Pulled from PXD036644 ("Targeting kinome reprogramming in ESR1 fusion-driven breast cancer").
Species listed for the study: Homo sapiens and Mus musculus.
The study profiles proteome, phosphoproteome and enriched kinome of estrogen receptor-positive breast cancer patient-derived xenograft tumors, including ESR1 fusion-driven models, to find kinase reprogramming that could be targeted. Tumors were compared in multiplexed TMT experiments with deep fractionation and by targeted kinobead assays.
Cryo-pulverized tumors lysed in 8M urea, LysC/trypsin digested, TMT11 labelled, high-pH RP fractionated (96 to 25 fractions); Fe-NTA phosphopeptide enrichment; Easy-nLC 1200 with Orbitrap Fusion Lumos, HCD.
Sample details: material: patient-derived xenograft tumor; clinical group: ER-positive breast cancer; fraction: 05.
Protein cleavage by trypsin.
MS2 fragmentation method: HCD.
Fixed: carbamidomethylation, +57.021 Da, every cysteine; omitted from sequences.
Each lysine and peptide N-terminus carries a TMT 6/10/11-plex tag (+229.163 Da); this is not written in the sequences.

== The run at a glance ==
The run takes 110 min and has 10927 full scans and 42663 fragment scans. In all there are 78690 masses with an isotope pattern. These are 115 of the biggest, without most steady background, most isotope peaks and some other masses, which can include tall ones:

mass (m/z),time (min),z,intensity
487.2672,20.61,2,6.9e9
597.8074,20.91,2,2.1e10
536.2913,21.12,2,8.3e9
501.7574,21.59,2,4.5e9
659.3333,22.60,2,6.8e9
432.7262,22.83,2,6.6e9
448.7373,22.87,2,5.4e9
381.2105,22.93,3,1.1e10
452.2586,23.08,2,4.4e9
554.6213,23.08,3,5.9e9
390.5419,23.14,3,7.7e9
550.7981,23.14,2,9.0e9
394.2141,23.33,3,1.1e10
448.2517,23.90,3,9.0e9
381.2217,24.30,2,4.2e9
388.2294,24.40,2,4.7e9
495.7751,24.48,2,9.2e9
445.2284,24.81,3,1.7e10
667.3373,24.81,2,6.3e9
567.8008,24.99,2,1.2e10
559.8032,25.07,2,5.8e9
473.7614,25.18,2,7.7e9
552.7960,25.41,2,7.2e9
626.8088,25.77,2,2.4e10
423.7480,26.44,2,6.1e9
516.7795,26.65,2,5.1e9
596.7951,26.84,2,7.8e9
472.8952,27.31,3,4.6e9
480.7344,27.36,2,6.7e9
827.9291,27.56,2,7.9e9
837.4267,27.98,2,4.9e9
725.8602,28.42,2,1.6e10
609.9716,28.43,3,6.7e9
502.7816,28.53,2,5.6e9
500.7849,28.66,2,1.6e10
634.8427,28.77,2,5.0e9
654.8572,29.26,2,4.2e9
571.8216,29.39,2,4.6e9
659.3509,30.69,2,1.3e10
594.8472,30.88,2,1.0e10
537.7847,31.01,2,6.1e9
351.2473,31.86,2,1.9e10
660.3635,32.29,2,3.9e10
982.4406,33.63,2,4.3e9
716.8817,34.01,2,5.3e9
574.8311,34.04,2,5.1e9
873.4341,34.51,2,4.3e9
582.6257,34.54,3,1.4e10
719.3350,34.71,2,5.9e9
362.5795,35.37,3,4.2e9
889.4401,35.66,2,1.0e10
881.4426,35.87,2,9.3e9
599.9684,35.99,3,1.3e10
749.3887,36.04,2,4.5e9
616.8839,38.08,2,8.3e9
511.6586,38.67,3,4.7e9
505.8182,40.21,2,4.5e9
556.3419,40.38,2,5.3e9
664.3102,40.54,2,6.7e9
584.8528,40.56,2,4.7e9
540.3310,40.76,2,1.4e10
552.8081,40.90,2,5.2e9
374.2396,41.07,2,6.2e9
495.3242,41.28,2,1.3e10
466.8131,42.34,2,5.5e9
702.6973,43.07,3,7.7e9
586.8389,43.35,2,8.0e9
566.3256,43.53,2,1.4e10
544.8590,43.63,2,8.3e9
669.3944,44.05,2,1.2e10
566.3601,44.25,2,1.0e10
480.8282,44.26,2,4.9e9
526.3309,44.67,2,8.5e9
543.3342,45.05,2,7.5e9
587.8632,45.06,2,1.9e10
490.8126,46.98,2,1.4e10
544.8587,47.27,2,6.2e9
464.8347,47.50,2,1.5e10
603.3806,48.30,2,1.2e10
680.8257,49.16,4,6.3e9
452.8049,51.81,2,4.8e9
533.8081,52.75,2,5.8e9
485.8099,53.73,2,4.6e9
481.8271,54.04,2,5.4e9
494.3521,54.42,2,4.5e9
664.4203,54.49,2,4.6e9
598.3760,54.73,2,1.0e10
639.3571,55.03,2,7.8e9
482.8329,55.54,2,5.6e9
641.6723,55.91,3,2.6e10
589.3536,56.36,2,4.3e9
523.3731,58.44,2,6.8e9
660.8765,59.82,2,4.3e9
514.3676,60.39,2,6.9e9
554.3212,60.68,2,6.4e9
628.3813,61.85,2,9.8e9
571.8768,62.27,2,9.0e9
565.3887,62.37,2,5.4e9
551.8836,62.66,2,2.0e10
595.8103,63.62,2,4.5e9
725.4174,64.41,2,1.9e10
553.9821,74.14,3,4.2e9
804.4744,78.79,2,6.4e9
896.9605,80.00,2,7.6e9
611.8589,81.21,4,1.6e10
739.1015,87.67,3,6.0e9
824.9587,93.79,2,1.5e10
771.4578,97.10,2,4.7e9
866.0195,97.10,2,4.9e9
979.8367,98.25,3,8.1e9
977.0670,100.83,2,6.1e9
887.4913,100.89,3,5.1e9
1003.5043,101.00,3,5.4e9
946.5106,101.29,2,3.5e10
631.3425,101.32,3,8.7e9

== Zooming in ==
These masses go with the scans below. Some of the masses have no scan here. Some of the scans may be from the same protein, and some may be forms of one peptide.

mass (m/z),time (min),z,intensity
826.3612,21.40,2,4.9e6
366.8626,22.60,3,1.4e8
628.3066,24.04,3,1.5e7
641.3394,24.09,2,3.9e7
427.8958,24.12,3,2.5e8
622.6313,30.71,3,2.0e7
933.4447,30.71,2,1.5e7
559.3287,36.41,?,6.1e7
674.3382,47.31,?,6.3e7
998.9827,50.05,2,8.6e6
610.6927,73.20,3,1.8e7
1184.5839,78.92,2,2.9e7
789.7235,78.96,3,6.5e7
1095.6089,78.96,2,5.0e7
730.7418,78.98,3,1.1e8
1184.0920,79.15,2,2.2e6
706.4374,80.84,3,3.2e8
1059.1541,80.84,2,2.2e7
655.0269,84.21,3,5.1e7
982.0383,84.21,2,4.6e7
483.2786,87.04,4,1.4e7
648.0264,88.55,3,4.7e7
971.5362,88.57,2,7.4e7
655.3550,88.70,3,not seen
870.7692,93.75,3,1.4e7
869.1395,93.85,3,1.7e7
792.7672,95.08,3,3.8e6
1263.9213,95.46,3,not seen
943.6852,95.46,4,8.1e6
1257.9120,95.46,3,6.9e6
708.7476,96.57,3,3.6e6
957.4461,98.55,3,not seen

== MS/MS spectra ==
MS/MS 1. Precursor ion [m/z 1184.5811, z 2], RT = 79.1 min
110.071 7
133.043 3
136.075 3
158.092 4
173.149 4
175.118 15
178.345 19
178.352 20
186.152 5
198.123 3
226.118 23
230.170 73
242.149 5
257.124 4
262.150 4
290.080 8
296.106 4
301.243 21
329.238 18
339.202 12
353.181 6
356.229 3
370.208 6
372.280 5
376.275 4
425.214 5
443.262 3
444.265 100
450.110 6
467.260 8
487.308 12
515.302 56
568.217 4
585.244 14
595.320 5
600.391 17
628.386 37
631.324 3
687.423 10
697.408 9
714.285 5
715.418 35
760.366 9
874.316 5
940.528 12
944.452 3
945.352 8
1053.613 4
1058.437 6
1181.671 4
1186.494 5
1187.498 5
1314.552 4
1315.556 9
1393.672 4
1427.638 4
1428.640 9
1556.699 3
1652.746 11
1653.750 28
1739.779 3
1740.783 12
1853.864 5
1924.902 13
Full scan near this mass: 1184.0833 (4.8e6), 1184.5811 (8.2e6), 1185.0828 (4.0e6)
Ranked matches:
1. VDALSPQLQQLACECYSR with an M+1 precursor (prob. 85%)
Assignments: 133.043 (imm C(cam)), 136.075 (imm Y), 158.092 (y1-NH3), 175.118 (y1), 198.123 (PQ-CO internal), 226.118 (PQ internal), 230.170 (whole tag), 242.149 (QL internal), 257.124 (QQ internal), 262.150 (y2), 290.080 (CE internal), 301.243 (a1), 329.238 (b1), 339.202 (PQL internal), 370.208 (QLQ internal), 425.214 (y3), 444.265 (b2), 450.110 (CEC internal), 467.260 (PQLQ internal), 487.308 (a3), 515.302 (b3), 568.217 (y4-NH3), 585.244 (y4), 595.320 (PQLQQ internal), 600.391 (a4), 628.386 (b4), 687.423 (a5), 697.408 (b5-H2O), 714.285 (y5), 715.418 (b5), 874.316 (y6), 940.528 (b7), 945.352 (y7), 1053.613 (b8), 1058.437 (y8), 1181.671 (b9), 1186.494 (y9), 1187.498 (y9 13C), 1314.552 (y10), 1315.556 (y10 13C), 1427.638 (y11), 1428.640 (y11 13C), 1652.746 (y13), 1653.750 (y13 13C), 1739.779 (y14), 1740.783 (y14 13C)

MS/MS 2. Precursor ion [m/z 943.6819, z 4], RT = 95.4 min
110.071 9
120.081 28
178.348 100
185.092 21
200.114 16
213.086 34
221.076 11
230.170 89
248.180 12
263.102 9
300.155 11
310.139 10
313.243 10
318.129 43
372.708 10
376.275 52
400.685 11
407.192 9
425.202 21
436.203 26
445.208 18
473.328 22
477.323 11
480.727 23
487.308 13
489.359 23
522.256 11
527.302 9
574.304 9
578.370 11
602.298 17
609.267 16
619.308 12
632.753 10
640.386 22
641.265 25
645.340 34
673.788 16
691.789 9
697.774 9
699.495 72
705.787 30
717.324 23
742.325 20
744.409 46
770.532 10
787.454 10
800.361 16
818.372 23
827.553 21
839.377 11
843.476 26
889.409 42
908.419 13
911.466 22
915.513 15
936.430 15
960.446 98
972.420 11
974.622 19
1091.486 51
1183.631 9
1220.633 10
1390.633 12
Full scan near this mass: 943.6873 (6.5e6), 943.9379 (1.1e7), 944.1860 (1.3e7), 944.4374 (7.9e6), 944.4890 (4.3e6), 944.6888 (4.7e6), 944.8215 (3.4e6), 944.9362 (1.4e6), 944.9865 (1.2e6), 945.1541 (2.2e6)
Ranked matches:
1. EQDDTAAMLADFIDCPPDDEKPPPPTEPDS (prob. 90%)
Assignments: 120.081 (imm F), 221.076 (y2), 230.170 (whole tag), 300.155 (LAD internal), 310.139 (PPD internal), 318.129 (y3), 425.202 (PPTE internal), 522.256 (PPPTE internal), 574.304 (a3), 602.298 (b3), 619.308 (PPPPTE internal), 717.324 (b4), 742.325 (y7), 800.361 (b5-H2O), 818.372 (b5), 839.377 (y8), 889.409 (b6), 911.466 (PPDDEK internal), 936.430 (y9), 960.446 (b7), 1091.486 (b8), 1390.633 (b11)

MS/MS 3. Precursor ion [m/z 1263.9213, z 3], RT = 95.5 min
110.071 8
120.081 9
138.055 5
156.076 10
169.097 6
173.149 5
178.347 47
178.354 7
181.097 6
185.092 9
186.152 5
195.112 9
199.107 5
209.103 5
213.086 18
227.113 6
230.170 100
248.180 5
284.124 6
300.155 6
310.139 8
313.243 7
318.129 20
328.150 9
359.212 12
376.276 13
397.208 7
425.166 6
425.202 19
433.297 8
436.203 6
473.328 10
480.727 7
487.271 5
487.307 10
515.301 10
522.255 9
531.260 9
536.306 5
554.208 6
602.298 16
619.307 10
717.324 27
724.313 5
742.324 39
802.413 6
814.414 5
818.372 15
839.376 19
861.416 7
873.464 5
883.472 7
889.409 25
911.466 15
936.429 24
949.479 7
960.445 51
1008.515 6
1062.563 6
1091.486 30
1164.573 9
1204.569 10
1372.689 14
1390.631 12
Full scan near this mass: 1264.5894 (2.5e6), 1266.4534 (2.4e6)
Ranked matches:
1. EQDDTAAMLADFIDCPP(ox)DDEKPPPPTEPDS with an M+2 precursor (prob. 45%)
2. EQDDTAAMLADFIDCP(ox)PDDEKPPPPTEPDS with an M+2 precursor (prob. 45%)
The doubt is over which residue is modified.
Assignments (top candidate): 120.081 (imm F), 230.170 (whole tag), 300.155 (LAD internal), 310.139 (PTE-H2O internal), 318.129 (y3), 328.150 (PTE internal), 359.212 (b1), 425.202 (PPTE internal), 487.271 (b2), 522.255 (PPPTE internal), 602.298 (b3), 619.307 (PPPPTE internal), 717.324 (b4), 724.313 (y7-H2O), 742.324 (y7), 818.372 (b5), 839.376 (y8), 861.416 (a6), 889.409 (b6), 936.429 (y9), 960.445 (b7), 1091.486 (b8), 1204.569 (b9), 1390.631 (b11)

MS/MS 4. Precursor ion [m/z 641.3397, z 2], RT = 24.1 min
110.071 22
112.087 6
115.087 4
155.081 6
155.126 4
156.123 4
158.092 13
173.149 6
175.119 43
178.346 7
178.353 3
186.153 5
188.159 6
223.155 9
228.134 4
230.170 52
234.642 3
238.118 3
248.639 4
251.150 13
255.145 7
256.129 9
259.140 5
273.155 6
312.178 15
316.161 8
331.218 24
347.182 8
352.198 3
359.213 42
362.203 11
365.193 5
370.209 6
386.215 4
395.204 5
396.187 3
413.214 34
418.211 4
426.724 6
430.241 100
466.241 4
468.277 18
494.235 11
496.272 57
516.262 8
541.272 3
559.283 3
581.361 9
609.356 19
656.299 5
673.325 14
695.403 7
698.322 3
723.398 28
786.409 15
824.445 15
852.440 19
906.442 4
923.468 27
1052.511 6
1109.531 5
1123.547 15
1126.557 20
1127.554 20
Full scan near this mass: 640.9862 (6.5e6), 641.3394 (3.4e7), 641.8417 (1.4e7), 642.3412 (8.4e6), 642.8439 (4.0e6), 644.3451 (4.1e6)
Ranked matches:
1. EHLNEPGTR (prob. 99%)
Assignments: 110.071 (imm H), 112.087 (imm R-NH3), 155.081 (PG internal), 158.092 (y1-NH3), 175.119 (y1), 223.155 (HL-CO internal), 228.134 (LN internal), 230.170 (whole tag), 238.118 (PGT-H2O internal), 251.150 (HL internal), 256.129 (PGT internal), 259.140 (y2-NH3), 316.161 (y3-NH3), 331.218 (a1), 359.213 (b1), 362.203 (b4++), 365.193 (HLN internal), 413.214 (y4-NH3), 418.211 (b5-NH3++), 426.724 (b5++), 430.241 (y4), 466.241 (b6-H2O++), 468.277 (a2), 494.235 (HLNE internal), 496.272 (b2), 541.272 (y5-H2O), 559.283 (y5), 581.361 (a3), 609.356 (b3), 656.299 (y6-NH3), 673.325 (y6), 695.403 (a4), 723.398 (b4), 786.409 (y7), 824.445 (a5), 852.440 (b5), 906.442 (y8-NH3), 923.468 (y8)

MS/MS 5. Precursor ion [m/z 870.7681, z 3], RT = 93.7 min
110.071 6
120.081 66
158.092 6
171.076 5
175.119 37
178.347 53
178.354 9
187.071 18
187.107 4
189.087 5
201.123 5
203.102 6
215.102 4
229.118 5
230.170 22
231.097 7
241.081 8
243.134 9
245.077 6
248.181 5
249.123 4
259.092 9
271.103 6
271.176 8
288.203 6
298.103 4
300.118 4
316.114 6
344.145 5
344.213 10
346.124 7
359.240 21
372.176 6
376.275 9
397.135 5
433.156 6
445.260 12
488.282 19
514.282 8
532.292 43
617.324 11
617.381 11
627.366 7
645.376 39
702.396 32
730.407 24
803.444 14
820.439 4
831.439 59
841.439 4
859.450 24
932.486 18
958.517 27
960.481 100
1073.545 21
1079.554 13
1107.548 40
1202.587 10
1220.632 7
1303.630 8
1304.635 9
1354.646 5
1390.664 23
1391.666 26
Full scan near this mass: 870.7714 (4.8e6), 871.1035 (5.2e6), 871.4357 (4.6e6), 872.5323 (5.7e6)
Ranked matches:
1. NTSIGEEFISTEDVELEEAIR (prob. 99%)
Assignments: 120.081 (imm F), 158.092 (y1-NH3), 171.076 (TS-H2O internal), 175.119 (y1), 187.071 (GE internal), 187.107 (DV-CO internal), 189.087 (TS internal), 201.123 (SI internal), 203.102 (TE-CO internal), 215.102 (DV internal), 229.118 (VE internal), 230.170 (whole tag), 231.097 (TE internal), 241.081 (EE-H2O internal), 243.134 (EL internal), 245.077 (ED internal), 259.092 (EE internal), 271.176 (y2-NH3), 288.203 (y2), 298.103 (GEE-H2O internal), 316.114 (GEE internal), 344.145 (EDV internal), 344.213 (b1), 346.124 (TED internal), 359.240 (y3), 372.176 (ELE internal), 433.156 (STED internal), 445.260 (b2), 488.282 (y4), 514.282 (b3-H2O), 532.292 (b3), 617.324 (y5), 617.381 (a4), 627.366 (b4-H2O), 645.376 (b4), 702.396 (b5), 730.407 (y6), 803.444 (a6), 831.439 (b6), 841.439 (y7-H2O), 859.450 (y7), 932.486 (a7), 958.517 (y8), 960.481 (b7), 1073.545 (y9), 1079.554 (a8), 1107.548 (b8), 1202.587 (y10), 1220.632 (b9), 1303.630 (y11), 1304.635 (y11 13C), 1390.664 (y12), 1391.666 (y12 13C)

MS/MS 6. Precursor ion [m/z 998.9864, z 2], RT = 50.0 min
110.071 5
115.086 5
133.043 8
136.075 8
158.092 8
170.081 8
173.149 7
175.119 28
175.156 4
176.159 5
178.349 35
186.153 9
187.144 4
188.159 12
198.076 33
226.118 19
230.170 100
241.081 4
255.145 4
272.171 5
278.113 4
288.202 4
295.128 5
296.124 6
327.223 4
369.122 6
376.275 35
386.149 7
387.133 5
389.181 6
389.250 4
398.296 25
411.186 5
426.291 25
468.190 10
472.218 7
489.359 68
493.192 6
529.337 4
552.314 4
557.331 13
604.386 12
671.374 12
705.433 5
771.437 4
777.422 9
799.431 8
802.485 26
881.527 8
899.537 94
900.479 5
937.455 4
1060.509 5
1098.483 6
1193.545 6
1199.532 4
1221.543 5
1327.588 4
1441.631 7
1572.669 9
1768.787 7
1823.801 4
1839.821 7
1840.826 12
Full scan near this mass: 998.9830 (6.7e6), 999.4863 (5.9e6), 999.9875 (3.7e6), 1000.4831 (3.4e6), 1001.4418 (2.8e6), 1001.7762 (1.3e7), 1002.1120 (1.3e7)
Ranked matches:
1. PVMNQTCCPQYTIR (prob. 99%)
Assignments: 133.043 (imm C(cam)), 136.075 (imm Y), 158.092 (y1-NH3), 175.119 (y1), 230.170 (whole tag), 288.202 (y2), 327.223 (b1), 386.149 (CPQ internal), 389.181 (PQY internal), 389.250 (y3), 398.296 (a2), 426.291 (b2), 529.337 (a3), 552.314 (y4), 557.331 (b3), 671.374 (b4), 771.437 (a5), 777.422 (y6), 799.431 (b5), 900.479 (b6), 937.455 (y7), 1060.509 (b7)

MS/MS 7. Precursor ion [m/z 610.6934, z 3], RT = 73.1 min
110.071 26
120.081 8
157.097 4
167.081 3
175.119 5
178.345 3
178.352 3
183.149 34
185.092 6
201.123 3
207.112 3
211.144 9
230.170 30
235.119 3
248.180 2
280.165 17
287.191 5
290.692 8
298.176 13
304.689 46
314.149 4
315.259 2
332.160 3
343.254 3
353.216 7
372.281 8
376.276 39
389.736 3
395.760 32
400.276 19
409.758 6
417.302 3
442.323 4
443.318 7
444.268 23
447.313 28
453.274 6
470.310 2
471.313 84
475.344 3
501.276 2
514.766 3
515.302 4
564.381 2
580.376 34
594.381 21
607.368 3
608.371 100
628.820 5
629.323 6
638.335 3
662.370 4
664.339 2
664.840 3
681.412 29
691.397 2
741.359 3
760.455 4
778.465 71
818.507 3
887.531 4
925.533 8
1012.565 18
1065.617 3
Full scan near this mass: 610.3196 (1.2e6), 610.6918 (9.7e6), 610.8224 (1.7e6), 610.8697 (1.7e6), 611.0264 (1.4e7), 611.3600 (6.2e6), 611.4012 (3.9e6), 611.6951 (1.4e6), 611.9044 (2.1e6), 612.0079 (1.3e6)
Ranked matches:
1. GIAHPISFPSFAK (prob. 99%)
Assignments: 110.071 (imm H), 120.081 (imm F), 157.097 (PS-CO internal), 167.081 (PS-H2O internal), 183.149 (PI-CO internal), 185.092 (PS internal), 201.123 (IS internal), 211.144 (PI internal), 230.170 (whole tag), 235.119 (HP internal), 280.165 (PIS-H2O internal), 287.191 (b1), 298.176 (PIS internal), 304.689 (b4++), 314.149 (SFP-H2O internal), 332.160 (SFP internal), 353.216 (b5++), 372.281 (a2), 376.276 (y1), 389.736 (y5++), 400.276 (b2), 409.758 (b6++), 443.318 (a3), 444.268 (b7-H2O++), 447.313 (y2), 453.274 (b7++), 471.313 (b3), 515.302 (y12+++), 580.376 (a4), 594.381 (y3), 608.371 (b4), 681.412 (y4), 760.455 (y5-H2O), 778.465 (y5), 818.507 (b6), 887.531 (b7-H2O), 925.533 (y6), 1012.565 (y7)

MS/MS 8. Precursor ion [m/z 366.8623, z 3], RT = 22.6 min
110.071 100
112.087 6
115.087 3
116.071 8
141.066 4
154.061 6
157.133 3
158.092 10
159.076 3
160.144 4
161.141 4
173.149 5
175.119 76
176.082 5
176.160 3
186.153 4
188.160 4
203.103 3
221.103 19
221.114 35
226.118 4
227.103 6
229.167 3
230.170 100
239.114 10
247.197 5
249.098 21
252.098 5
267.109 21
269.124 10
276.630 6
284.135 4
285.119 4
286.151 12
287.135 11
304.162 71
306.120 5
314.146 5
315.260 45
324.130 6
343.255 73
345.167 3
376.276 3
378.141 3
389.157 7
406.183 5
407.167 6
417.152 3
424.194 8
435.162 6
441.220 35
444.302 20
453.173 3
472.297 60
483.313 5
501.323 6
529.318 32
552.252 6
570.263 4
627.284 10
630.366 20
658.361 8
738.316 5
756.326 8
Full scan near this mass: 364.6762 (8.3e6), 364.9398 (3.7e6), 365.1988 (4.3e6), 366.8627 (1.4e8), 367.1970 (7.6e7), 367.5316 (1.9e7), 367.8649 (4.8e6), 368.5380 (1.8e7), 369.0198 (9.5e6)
Ranked matches:
1. LEGEHER (prob. 99%)
Assignments: 110.071 (imm H), 112.087 (imm R-NH3), 158.092 (y1-NH3), 175.119 (y1), 221.114 (y3++), 230.170 (whole tag), 239.114 (EH-CO internal), 249.098 (EH-H2O internal), 267.109 (EH internal), 276.630 (y4-H2O++), 286.151 (y2-H2O), 287.135 (y2-NH3), 304.162 (y2), 306.120 (GEH-H2O internal), 314.146 (y5++), 315.260 (a1), 324.130 (GEH internal), 343.255 (b1), 424.194 (y3-NH3), 441.220 (y3), 444.302 (a2), 453.173 (EGEH internal), 472.297 (b2), 501.323 (a3), 529.318 (b3), 552.252 (y4-H2O), 570.263 (y4), 627.284 (y5), 630.366 (a4), 658.361 (b4), 738.316 (y6-H2O), 756.326 (y6)

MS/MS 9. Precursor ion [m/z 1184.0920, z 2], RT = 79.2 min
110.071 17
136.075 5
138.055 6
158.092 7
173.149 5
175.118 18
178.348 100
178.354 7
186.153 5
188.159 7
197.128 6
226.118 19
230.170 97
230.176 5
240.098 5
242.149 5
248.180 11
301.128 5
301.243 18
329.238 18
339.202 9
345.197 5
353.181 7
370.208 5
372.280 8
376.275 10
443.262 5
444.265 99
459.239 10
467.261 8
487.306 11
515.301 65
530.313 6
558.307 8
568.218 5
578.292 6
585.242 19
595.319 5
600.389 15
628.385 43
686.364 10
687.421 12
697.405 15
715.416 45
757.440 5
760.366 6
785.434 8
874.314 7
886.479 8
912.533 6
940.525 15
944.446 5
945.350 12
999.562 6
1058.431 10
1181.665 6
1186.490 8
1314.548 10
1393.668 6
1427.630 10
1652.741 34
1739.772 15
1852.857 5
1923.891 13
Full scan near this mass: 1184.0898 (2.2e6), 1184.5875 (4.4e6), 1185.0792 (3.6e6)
Ranked matches:
1. VDALSPQLQQLACECYSR (prob. 90%)
Assignments: 136.075 (imm Y), 158.092 (y1-NH3), 175.118 (y1), 226.118 (PQ internal), 230.170 (whole tag), 242.149 (QL internal), 301.243 (a1), 329.238 (b1), 339.202 (PQL internal), 370.208 (QLQ internal), 444.265 (b2), 467.261 (PQLQ internal), 487.306 (a3), 515.301 (b3), 568.218 (y4-NH3), 585.242 (y4), 595.319 (PQLQQ internal), 600.389 (a4), 628.385 (b4), 687.421 (a5), 697.405 (b5-H2O), 715.416 (b5), 874.314 (y6), 912.533 (a7), 940.525 (b7), 945.350 (y7), 1058.431 (y8), 1181.665 (b9), 1186.490 (y9), 1314.548 (y10), 1427.630 (y11), 1652.741 (y13), 1739.772 (y14), 1852.857 (y15), 1923.891 (y16)

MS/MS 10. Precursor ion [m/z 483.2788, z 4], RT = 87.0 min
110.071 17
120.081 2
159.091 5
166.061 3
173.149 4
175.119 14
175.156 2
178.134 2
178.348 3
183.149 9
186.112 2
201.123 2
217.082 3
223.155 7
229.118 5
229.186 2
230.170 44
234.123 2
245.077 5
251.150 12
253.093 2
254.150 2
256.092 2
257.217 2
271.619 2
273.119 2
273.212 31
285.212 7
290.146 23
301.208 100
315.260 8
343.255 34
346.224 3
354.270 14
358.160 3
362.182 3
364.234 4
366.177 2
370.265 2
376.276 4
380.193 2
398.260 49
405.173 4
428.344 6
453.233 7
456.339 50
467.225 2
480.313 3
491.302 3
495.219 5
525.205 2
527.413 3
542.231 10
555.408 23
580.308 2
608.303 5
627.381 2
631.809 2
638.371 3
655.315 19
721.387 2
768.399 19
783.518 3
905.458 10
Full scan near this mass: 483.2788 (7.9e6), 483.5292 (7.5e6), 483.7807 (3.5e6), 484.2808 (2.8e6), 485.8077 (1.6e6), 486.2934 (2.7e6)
Ranked matches:
1. LIVLDEIHLLHDDR (prob. 99%)
Assignments: 110.071 (imm H), 175.119 (y1), 201.123 (LD-CO internal), 217.082 (DE-CO internal), 223.155 (IH-CO internal), 229.118 (LD internal), 230.170 (whole tag), 245.077 (DE internal), 251.150 (IH internal), 253.093 (HD internal), 271.619 (y4++), 273.119 (y2-NH3), 290.146 (y2), 315.260 (a1), 343.255 (b1), 358.160 (LDE internal), 362.182 (EIH-H2O internal), 364.234 (IHL internal), 366.177 (LHD internal), 380.193 (EIH internal), 405.173 (y3), 428.344 (a2), 453.233 (y7++), 456.339 (b2), 495.219 (DEIH internal), 525.205 (y4-NH3), 527.413 (a3), 542.231 (y4), 555.408 (b3), 631.809 (y10++), 655.315 (y5), 768.399 (y6), 783.518 (b5), 905.458 (y7)

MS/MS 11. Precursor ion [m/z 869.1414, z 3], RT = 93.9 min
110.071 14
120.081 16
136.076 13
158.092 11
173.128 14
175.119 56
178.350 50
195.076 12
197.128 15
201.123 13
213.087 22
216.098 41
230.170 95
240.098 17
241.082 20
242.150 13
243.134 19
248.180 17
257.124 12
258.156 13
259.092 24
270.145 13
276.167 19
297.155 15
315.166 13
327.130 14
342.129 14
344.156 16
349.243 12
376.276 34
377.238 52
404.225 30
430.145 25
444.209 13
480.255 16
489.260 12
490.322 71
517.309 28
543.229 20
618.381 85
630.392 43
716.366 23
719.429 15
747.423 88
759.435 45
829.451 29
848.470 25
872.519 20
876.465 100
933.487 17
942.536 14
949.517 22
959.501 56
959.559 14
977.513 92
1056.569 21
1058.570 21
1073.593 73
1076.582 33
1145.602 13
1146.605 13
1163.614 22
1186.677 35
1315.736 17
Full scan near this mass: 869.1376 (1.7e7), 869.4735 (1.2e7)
Ranked matches:
1. FLQEETVSQQINSIELLQTR (prob. 90%)
Assignments: 120.081 (imm F), 158.092 (y1-NH3), 173.128 (TV-CO internal), 175.119 (y1), 201.123 (TV internal), 216.098 (SQ internal), 230.170 (whole tag), 241.082 (EE-H2O internal), 242.150 (LQ internal), 243.134 (IE internal), 257.124 (QQ internal), 258.156 (y2-H2O), 259.092 (EE internal), 276.167 (y2), 297.155 (VSQ-H2O internal), 315.166 (VSQ internal), 344.156 (SQQ internal), 349.243 (a1), 377.238 (b1), 404.225 (y3), 444.209 (NSIE internal), 490.322 (b2), 517.309 (y4), 618.381 (b3), 630.392 (y5), 719.429 (a4), 747.423 (b4), 759.435 (y6), 848.470 (a5), 872.519 (y7), 876.465 (b5), 949.517 (a6), 959.501 (b6-H2O), 959.559 (y8), 977.513 (b6), 1056.569 (y9-NH3), 1058.570 (b7-H2O), 1073.593 (y9), 1076.582 (b7), 1145.602 (b8-H2O), 1146.605 (b8-H2O 13C), 1163.614 (b8), 1186.677 (y10)

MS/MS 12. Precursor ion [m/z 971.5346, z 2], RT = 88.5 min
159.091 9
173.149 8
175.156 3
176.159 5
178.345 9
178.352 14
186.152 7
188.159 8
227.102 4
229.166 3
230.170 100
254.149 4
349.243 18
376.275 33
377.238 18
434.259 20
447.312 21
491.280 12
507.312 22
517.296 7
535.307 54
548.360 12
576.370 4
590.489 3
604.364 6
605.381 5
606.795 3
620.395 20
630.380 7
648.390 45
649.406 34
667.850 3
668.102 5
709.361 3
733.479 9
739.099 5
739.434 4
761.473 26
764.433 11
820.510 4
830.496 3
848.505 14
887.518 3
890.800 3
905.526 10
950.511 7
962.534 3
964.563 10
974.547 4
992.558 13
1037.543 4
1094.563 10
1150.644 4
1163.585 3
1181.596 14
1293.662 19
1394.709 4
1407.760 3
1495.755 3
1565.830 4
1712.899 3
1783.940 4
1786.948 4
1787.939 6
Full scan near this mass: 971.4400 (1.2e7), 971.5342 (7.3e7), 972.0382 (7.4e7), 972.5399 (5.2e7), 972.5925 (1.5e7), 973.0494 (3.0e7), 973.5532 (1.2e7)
Ranked matches:
1. FGTLLSGSWDTTAK (prob. 99%)
Assignments: 159.091 (imm W), 230.170 (whole tag), 349.243 (a1), 376.275 (y1), 377.238 (b1), 434.259 (b2), 447.312 (y2), 507.312 (a3), 517.296 (b3-H2O), 535.307 (b3), 548.360 (y3), 620.395 (a4), 630.380 (b4-H2O), 648.390 (b4), 649.406 (y4), 733.479 (a5), 761.473 (b5), 764.433 (y5), 820.510 (a6), 830.496 (b6-H2O), 848.505 (b6), 887.518 (b7-H2O), 905.526 (b7), 950.511 (y6), 962.534 (p-H2O++), 964.563 (a8), 974.547 (b8-H2O), 992.558 (b8), 1037.543 (y7), 1094.563 (y8), 1163.585 (y9-H2O), 1181.596 (y9), 1293.662 (b10), 1394.709 (b11), 1407.760 (y11), 1495.755 (b12), 1565.830 (y13)

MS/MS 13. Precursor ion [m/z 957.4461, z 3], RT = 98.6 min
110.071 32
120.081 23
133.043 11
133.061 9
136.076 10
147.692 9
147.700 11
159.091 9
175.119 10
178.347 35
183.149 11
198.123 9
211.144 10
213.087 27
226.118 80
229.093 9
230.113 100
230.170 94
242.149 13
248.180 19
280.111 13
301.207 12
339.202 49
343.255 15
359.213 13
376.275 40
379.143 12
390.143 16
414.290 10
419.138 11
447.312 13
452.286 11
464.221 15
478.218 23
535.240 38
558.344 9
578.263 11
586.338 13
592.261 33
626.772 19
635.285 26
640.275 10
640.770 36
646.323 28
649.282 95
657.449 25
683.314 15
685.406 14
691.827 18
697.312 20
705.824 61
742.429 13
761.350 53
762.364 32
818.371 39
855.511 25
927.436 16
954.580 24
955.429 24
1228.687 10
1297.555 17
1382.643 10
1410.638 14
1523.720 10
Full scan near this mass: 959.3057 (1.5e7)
Ranked matches:
1. EATDDGHNNNLLPQIIQCFACPN (prob. 99%)
Assignments: 110.071 (imm H), 120.081 (imm F), 133.043 (imm C(cam)), 133.061 (y1), 183.149 (LP-CO internal), 198.123 (PQ-CO internal), 211.144 (LP internal), 213.087 (y2-NH3), 226.118 (PQ internal), 229.093 (NN internal), 230.113 (y2), 230.170 (whole tag), 242.149 (QI internal), 339.202 (LPQ internal), 359.213 (b1), 379.143 (CFA internal), 390.143 (y3), 452.286 (LLPQ internal), 478.218 (b7++), 535.240 (b8++), 592.261 (b9++), 640.275 (b10-H2O++), 640.770 (b10-NH3++), 646.323 (b4), 649.282 (b10++), 697.312 (b11-NH3++), 705.824 (b11++), 761.350 (b5), 762.364 (b12++), 818.371 (b6), 927.436 (a7), 955.429 (b7), 1297.555 (b10), 1382.643 (a11), 1410.638 (b11), 1523.720 (b12)

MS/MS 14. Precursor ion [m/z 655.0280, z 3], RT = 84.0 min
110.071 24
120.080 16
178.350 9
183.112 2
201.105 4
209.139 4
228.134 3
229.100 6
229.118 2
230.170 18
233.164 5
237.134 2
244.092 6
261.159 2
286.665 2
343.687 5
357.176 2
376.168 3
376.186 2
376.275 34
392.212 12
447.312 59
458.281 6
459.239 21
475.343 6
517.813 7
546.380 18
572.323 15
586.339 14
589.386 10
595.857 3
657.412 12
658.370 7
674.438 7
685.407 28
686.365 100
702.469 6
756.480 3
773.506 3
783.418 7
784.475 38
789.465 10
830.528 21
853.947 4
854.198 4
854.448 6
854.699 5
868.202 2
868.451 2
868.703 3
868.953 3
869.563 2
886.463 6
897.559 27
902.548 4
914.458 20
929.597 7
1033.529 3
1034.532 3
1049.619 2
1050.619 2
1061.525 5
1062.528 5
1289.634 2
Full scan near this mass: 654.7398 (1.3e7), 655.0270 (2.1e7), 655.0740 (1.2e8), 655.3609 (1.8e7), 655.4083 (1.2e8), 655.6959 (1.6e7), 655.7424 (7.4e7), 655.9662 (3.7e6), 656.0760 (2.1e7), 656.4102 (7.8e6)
Ranked matches:
1. NDLNPMFLDQVAK (prob. 99%)
Assignments: 120.080 (imm F), 201.105 (PM-CO internal), 228.134 (LN internal), 229.100 (PM internal), 229.118 (DL internal), 230.170 (whole tag), 233.164 (FL-CO internal), 244.092 (DQ internal), 261.159 (FL internal), 357.176 (LDQ internal), 376.168 (PMF internal), 376.186 (FLD internal), 376.275 (y1), 447.312 (y2), 459.239 (b2), 546.380 (y3), 572.323 (b3), 657.412 (y4-NH3), 658.370 (a4), 674.438 (y4), 686.365 (b4), 783.418 (b5), 789.465 (y5), 886.463 (a6), 902.548 (y6), 914.458 (b6), 1033.529 (a7), 1034.532 (a7 13C), 1049.619 (y7), 1050.619 (y7 13C), 1061.525 (b7), 1062.528 (b7 13C), 1289.634 (b9)

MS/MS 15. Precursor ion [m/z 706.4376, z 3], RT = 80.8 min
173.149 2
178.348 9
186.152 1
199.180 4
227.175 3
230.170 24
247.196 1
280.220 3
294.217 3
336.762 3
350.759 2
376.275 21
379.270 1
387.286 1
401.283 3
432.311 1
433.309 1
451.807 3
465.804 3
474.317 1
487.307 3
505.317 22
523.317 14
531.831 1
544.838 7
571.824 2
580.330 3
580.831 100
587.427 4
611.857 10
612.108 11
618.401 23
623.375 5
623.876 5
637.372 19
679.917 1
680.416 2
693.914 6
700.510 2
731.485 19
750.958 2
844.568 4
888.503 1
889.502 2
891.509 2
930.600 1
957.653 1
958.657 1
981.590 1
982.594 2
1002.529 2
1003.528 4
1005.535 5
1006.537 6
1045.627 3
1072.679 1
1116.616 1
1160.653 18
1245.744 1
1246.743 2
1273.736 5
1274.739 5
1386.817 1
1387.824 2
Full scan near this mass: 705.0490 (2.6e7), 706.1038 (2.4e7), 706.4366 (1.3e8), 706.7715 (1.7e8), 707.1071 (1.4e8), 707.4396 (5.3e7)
Ranked matches:
1. KLTEDDLILLEK (prob. 99%)
Assignments: 199.180 (LI-CO internal), 227.175 (LI internal), 230.170 (whole tag), 294.217 (b1++), 350.759 (b2++), 376.275 (y1), 401.283 (b3++), 465.804 (b4++), 487.307 (y2-H2O), 505.317 (y2), 523.317 (b5++), 571.824 (b6-H2O++), 580.831 (b6++), 587.427 (b1), 618.401 (y3), 637.372 (b7++), 693.914 (b8++), 700.510 (b2), 731.485 (y4), 844.568 (y5), 930.600 (b4), 957.653 (y6), 958.657 (y6 13C), 1045.627 (b5), 1072.679 (y7), 1160.653 (b6), 1245.744 (a7), 1246.743 (a7 13C), 1273.736 (b7), 1274.739 (b7 13C), 1386.817 (b8)

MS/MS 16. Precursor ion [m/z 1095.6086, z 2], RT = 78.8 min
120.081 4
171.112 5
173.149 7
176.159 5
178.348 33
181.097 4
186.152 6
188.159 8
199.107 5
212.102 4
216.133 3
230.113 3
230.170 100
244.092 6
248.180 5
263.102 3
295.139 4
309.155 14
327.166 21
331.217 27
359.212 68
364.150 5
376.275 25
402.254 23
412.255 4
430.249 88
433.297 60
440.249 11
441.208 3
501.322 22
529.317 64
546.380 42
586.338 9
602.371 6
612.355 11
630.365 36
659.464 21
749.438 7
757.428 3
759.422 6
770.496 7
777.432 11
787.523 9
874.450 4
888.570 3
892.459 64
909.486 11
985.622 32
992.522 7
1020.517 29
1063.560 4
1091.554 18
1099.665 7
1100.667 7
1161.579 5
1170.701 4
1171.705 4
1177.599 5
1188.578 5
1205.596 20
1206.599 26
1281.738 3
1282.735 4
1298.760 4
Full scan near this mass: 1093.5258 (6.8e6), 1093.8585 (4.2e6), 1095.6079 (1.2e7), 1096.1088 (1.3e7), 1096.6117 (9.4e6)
Ranked matches:
1. EAVTFDQANPTQILGK (prob. 99%)
Assignments: 120.081 (imm F), 171.112 (AV internal), 181.097 (PT-H2O internal), 199.107 (PT internal), 212.102 (NP internal), 230.113 (TQ internal), 230.170 (whole tag), 244.092 (DQ internal), 263.102 (FD internal), 309.155 (PTQ-H2O internal), 327.166 (PTQ internal), 331.217 (a1), 359.212 (b1), 364.150 (TFD internal), 376.275 (y1), 402.254 (a2), 412.255 (QILG internal), 430.249 (b2), 433.297 (y2), 440.249 (PTQI internal), 441.208 (NPTQ internal), 501.322 (a3), 529.317 (b3), 546.380 (y3), 602.371 (a4), 612.355 (b4-H2O), 630.365 (b4), 659.464 (y4), 749.438 (a5), 759.422 (b5-H2O), 770.496 (y5-NH3), 777.432 (b5), 787.523 (y5), 874.450 (b6-H2O), 888.570 (y6), 892.459 (b6), 985.622 (y7), 992.522 (a7), 1020.517 (b7), 1063.560 (a8), 1091.554 (b8), 1099.665 (y8), 1100.667 (y8 13C), 1170.701 (y9), 1171.705 (y9 13C), 1177.599 (a9), 1188.578 (b9-NH3), 1205.596 (b9), 1206.599 (b9 13C), 1281.738 (y10-NH3), 1282.735 (y10-NH3 13C), 1298.760 (y10)

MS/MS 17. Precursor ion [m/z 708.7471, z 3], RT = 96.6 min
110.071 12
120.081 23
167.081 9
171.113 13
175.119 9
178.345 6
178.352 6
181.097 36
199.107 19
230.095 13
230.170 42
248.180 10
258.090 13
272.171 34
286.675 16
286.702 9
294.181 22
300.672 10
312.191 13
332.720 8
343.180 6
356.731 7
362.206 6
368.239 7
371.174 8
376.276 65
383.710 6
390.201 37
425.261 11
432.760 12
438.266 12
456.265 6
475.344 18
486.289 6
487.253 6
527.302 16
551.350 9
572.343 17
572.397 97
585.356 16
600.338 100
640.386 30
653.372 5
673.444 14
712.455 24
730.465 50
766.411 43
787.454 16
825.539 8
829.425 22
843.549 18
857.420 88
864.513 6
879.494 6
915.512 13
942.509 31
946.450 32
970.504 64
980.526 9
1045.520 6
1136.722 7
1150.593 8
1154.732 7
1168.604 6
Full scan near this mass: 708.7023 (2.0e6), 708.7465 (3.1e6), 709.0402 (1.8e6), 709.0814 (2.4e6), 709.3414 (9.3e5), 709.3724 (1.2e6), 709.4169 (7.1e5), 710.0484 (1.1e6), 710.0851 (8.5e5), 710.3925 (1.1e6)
Ranked matches:
1. CPLPCIPTLIGTPVK (prob. 99%)
Assignments: 171.113 (IG internal), 181.097 (PT-H2O internal), 199.107 (PT internal), 230.095 (PC-CO internal), 230.170 (whole tag), 258.090 (PC internal), 286.702 (y3++), 294.181 (IPT-H2O internal), 312.191 (IPT internal), 356.731 (y5-H2O++), 362.206 (a1), 371.174 (LPC internal), 376.276 (y1), 390.201 (b1), 475.344 (y2), 487.253 (b2), 572.343 (a3), 572.397 (y3), 600.338 (b3), 673.444 (y4), 712.455 (y5-H2O), 730.465 (y5), 825.539 (y6-H2O), 829.425 (a5), 843.549 (y6), 857.420 (b5), 942.509 (a6), 970.504 (b6), 1136.722 (y9-H2O), 1150.593 (b8-H2O), 1154.732 (y9), 1168.604 (b8)

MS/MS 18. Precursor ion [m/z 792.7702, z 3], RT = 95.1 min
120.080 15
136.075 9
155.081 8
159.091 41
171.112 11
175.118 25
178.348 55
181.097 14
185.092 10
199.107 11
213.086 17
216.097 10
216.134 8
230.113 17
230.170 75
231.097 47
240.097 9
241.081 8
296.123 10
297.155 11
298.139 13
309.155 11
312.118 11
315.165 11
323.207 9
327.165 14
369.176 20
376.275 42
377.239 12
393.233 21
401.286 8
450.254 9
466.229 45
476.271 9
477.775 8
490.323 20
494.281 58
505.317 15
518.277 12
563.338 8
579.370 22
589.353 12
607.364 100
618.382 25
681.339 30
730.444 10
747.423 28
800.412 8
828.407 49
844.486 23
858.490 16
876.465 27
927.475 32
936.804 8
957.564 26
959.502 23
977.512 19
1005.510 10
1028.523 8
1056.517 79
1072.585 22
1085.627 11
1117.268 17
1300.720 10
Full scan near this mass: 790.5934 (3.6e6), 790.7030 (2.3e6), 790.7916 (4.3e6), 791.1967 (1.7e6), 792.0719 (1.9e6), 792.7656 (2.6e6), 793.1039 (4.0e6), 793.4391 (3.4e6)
Ranked matches:
1. FLQEETVSQQINSIELLR (prob. 99%)
Assignments: 120.080 (imm F), 175.118 (y1), 230.170 (whole tag), 297.155 (VSQ-H2O internal), 315.165 (VSQ internal), 377.239 (b1), 401.286 (y3), 490.323 (b2), 618.382 (b3), 730.444 (y6), 747.423 (b4), 844.486 (y7), 876.465 (b5), 957.564 (y8), 959.502 (b6-H2O), 977.512 (b6), 1085.627 (y9), 1300.720 (y11)

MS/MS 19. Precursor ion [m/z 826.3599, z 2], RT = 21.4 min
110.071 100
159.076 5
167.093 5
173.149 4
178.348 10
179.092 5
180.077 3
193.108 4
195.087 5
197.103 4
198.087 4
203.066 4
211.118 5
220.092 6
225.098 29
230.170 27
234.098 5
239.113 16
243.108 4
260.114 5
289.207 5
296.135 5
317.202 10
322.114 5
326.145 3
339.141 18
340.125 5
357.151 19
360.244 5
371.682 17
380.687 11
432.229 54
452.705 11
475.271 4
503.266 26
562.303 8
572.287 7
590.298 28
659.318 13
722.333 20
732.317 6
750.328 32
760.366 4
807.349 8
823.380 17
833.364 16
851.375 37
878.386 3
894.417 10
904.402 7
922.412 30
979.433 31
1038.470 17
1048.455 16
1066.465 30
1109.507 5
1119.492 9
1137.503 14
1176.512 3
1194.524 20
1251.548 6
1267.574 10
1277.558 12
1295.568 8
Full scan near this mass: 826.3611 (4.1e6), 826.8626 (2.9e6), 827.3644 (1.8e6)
Ranked matches:
1. SDASCTAGSAGTHSN (prob. 99%)
Assignments: 110.071 (imm H), 159.076 (AS internal), 197.103 (HS-CO internal), 203.066 (y2-NH3), 211.118 (TH-CO internal), 220.092 (y2), 225.098 (HS internal), 230.170 (whole tag), 239.113 (TH internal), 289.207 (a1), 296.135 (GTH internal), 317.202 (b1), 326.145 (THS internal), 339.141 (y3-H2O), 340.125 (y3-NH3), 357.151 (y3), 432.229 (b2), 475.271 (a3), 503.266 (b3), 562.303 (a4), 572.287 (b4-H2O), 590.298 (b4), 722.333 (a5), 732.317 (b5-H2O), 750.328 (b5), 823.380 (a6), 833.364 (b6-H2O), 851.375 (b6), 894.417 (a7), 904.402 (b7-H2O), 922.412 (b7), 979.433 (b8), 1038.470 (a9), 1048.455 (b9-H2O), 1066.465 (b9), 1109.507 (a10), 1119.492 (b10-H2O), 1137.503 (b10), 1176.512 (b11-H2O), 1194.524 (b11), 1267.574 (a12), 1277.558 (b12-H2O), 1295.568 (b12)

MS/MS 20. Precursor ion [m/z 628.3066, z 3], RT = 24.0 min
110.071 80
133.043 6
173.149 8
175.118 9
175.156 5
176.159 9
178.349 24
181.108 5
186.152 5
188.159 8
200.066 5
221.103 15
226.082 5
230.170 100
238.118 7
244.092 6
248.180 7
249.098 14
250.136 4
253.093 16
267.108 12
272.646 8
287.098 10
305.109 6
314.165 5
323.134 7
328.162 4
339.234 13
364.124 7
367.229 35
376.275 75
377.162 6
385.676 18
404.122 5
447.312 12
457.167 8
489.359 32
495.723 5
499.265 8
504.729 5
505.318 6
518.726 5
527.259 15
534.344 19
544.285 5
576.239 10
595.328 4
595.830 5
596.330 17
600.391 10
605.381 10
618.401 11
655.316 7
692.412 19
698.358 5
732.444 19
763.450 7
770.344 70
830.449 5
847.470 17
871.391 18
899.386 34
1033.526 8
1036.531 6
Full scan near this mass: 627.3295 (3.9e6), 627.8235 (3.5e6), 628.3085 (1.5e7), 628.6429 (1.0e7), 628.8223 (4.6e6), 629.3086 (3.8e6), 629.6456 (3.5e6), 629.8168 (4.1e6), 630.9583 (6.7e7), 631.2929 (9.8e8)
Ranked matches:
1. HCQDEHDNEIK (prob. 99%)
Assignments: 110.071 (imm H), 133.043 (imm C(cam)), 230.170 (whole tag), 244.092 (QD internal), 249.098 (EH-H2O internal), 253.093 (HD internal), 267.108 (EH internal), 328.162 (b3++), 339.234 (a1), 367.229 (b1), 376.275 (y1), 377.162 (b4-NH3++), 385.676 (b4++), 404.122 (CQD internal), 489.359 (y2), 499.265 (a2), 518.726 (b6++), 527.259 (b2), 576.239 (b7++), 600.391 (y3-H2O), 618.401 (y3), 655.316 (b3), 732.444 (y4), 770.344 (b4), 830.449 (y5-NH3), 847.470 (y5), 871.391 (a5), 899.386 (b5)

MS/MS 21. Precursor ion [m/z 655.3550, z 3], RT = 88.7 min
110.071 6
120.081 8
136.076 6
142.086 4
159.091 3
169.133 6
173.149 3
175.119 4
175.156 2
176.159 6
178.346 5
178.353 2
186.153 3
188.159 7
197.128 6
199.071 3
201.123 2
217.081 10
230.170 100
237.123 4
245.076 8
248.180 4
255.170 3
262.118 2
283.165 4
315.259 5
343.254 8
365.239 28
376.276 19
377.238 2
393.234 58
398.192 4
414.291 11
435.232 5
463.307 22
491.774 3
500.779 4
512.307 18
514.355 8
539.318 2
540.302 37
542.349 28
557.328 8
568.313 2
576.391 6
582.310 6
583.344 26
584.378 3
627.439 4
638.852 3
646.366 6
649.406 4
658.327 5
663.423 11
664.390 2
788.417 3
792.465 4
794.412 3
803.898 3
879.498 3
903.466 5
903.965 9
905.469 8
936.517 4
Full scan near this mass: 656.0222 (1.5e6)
Ranked matches: no confident match

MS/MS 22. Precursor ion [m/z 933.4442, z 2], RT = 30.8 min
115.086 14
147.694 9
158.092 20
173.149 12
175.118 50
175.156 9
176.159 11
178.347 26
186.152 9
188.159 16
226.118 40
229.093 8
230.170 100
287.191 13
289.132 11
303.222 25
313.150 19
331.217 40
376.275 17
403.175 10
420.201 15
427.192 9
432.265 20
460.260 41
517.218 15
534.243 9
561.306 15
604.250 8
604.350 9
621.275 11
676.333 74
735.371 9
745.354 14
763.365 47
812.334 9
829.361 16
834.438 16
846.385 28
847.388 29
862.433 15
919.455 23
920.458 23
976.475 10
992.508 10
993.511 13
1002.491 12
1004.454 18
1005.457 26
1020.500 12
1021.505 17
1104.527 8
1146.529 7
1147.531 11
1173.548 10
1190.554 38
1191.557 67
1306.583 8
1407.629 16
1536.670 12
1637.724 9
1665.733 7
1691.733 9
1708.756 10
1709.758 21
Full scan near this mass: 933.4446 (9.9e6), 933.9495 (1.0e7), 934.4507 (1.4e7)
Ranked matches:
1. TETDSVGTPQSNGGMR (prob. 99%)
Assignments: 158.092 (y1-NH3), 175.118 (y1), 226.118 (PQ internal), 229.093 (NGG internal), 230.170 (whole tag), 289.132 (y2-NH3), 303.222 (a1), 313.150 (PQS internal), 331.217 (b1), 403.175 (y4-NH3), 420.201 (y4), 427.192 (PQSN internal), 432.265 (a2), 460.260 (b2), 517.218 (y5-NH3), 534.243 (y5), 561.306 (b3), 604.250 (y6-NH3), 621.275 (y6), 676.333 (b4), 735.371 (a5), 745.354 (b5-H2O), 763.365 (b5), 829.361 (y8-NH3), 834.438 (a6), 846.385 (y8), 847.388 (y8 13C), 862.433 (b6), 919.455 (b7), 920.458 (b7 13C), 992.508 (a8), 993.511 (a8 13C), 1002.491 (b8-H2O), 1004.454 (y10), 1020.500 (b8), 1190.554 (y12)

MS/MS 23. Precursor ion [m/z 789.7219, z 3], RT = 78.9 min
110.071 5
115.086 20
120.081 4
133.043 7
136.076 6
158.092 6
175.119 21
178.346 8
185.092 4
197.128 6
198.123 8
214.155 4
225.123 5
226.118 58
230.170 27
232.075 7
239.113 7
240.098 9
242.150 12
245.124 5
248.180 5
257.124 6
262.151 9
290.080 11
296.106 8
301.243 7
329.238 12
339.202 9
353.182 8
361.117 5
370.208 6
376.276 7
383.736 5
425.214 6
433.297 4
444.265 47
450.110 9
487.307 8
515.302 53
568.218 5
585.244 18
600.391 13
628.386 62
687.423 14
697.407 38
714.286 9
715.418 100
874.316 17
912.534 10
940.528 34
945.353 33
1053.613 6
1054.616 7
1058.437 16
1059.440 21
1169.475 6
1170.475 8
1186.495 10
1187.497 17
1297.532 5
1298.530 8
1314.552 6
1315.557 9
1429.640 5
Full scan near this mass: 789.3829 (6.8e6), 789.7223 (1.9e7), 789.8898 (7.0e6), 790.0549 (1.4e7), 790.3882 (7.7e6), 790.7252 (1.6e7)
The same neutral mass as scan 9, at another charge and at about the same time. Recurring here: that scan's b7, y1, y4, y6, y7, y8, y9 and y10.
Ranked matches:
1. VDALSPQLQQLACECYSR (prob. 99%)
Assignments: 133.043 (imm C(cam)), 136.076 (imm Y), 158.092 (y1-NH3), 175.119 (y1), 185.092 (SP internal), 198.123 (PQ-CO internal), 214.155 (QL-CO internal), 226.118 (PQ internal), 230.170 (whole tag), 232.075 (AC internal), 242.150 (QL internal), 245.124 (y2-NH3), 257.124 (QQ internal), 262.151 (y2), 290.080 (CE internal), 301.243 (a1), 329.238 (b1), 339.202 (PQL internal), 361.117 (ACE internal), 370.208 (QLQ internal), 425.214 (y3), 444.265 (b2), 450.110 (CEC internal), 487.307 (a3), 515.302 (b3), 568.218 (y4-NH3), 585.244 (y4), 600.391 (a4), 628.386 (b4), 687.423 (a5), 697.407 (b5-H2O), 714.286 (y5), 715.418 (b5), 874.316 (y6), 912.534 (a7), 940.528 (b7), 945.353 (y7), 1053.613 (b8), 1054.616 (b8 13C), 1058.437 (y8), 1059.440 (y8 13C), 1169.475 (y9-NH3), 1170.475 (y9-NH3 13C), 1186.495 (y9), 1297.532 (y10-NH3), 1314.552 (y10), 1315.557 (y10 13C)

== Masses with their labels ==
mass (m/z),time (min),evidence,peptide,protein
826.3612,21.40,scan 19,SDASCTAGSAGTHSN,P2RX4
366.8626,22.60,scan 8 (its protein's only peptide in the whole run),LEGEHER,ZC3H13 (rests on one peptide)
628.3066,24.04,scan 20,HCQDEHDNEIK,ZNF451
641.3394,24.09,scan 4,EHLNEPGTR,PLAA
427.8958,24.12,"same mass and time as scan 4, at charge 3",EHLNEPGTR,PLAA
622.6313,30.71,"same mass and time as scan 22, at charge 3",TETDSVGTPQSNGGMR,RACGAP1
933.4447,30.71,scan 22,TETDSVGTPQSNGGMR,RACGAP1
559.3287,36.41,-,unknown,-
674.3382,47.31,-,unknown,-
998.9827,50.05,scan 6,PVMNQTCCPQYTIR,ATE1
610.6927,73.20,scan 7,GIAHPISFPSFAK,ZNF451
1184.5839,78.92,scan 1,VDALSPQLQQLACECYSR with an M+1 precursor,PELP1
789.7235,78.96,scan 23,VDALSPQLQQLACECYSR,PELP1
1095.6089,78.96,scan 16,EAVTFDQANPTQILGK,PLAA
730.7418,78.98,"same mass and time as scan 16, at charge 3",EAVTFDQANPTQILGK,PLAA
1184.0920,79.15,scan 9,VDALSPQLQQLACECYSR,PELP1
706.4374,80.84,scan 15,KLTEDDLILLEK,PLAA
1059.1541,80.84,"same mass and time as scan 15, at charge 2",KLTEDDLILLEK,PLAA
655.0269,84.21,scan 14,NDLNPMFLDQVAK,PLAA
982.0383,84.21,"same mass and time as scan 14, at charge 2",NDLNPMFLDQVAK,PLAA
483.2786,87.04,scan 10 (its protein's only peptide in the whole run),LIVLDEIHLLHDDR,Snrnp200 (rests on one peptide)
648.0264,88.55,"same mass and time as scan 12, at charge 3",FGTLLSGSWDTTAK,PLAA
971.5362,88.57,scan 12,FGTLLSGSWDTTAK,PLAA
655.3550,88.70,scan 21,unknown,-
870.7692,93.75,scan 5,NTSIGEEFISTEDVELEEAIR,ZNF451
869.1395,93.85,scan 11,FLQEETVSQQINSIELLQTR,-
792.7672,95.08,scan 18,FLQEETVSQQINSIELLR,Olfml2b
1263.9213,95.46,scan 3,EQDDTAAMLADFIDCPP(ox)DDEKPPPPTEPDS with an M+2 precursor (site uncertain),PELP1
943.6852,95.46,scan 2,EQDDTAAMLADFIDCPPDDEKPPPPTEPDS,PELP1
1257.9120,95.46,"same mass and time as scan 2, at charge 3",EQDDTAAMLADFIDCPPDDEKPPPPTEPDS,PELP1
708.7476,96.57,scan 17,CPLPCIPTLIGTPVK,RACGAP1
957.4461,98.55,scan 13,EATDDGHNNNLLPQIIQCFACPN,ZNF451

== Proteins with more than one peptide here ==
- Scans 1, 2, 3, 9 and 23: 2 peptides of Proline-, glutamic acid- and leucine-rich protein 1 (PELP1, Q8IZL8). These scans cover residues 225-242 and 1101-1130 of its 1130 residues.
- Scans 4, 12, 14, 15 and 16: 5 peptides of Phospholipase A-2-activating protein (PLAA, Q9Y263). These scans cover residues 123-136, 341-349, 437-449, 539-554 and 567-578 of its 795 residues.
- Scans 5, 7, 13 and 20: 4 peptides of E3 SUMO-protein ligase ZNF451 (ZNF451, Q9Y4E5). These scans cover residues 235-257, 289-301, 654-664 and 1035-1055 of its 1061 residues.
- Scans 17 and 22: 2 peptides of Rac GTPase-activating protein 1 (RACGAP1, Q9H0H5). These scans cover residues 270-285 and 331-345 of its 632 residues.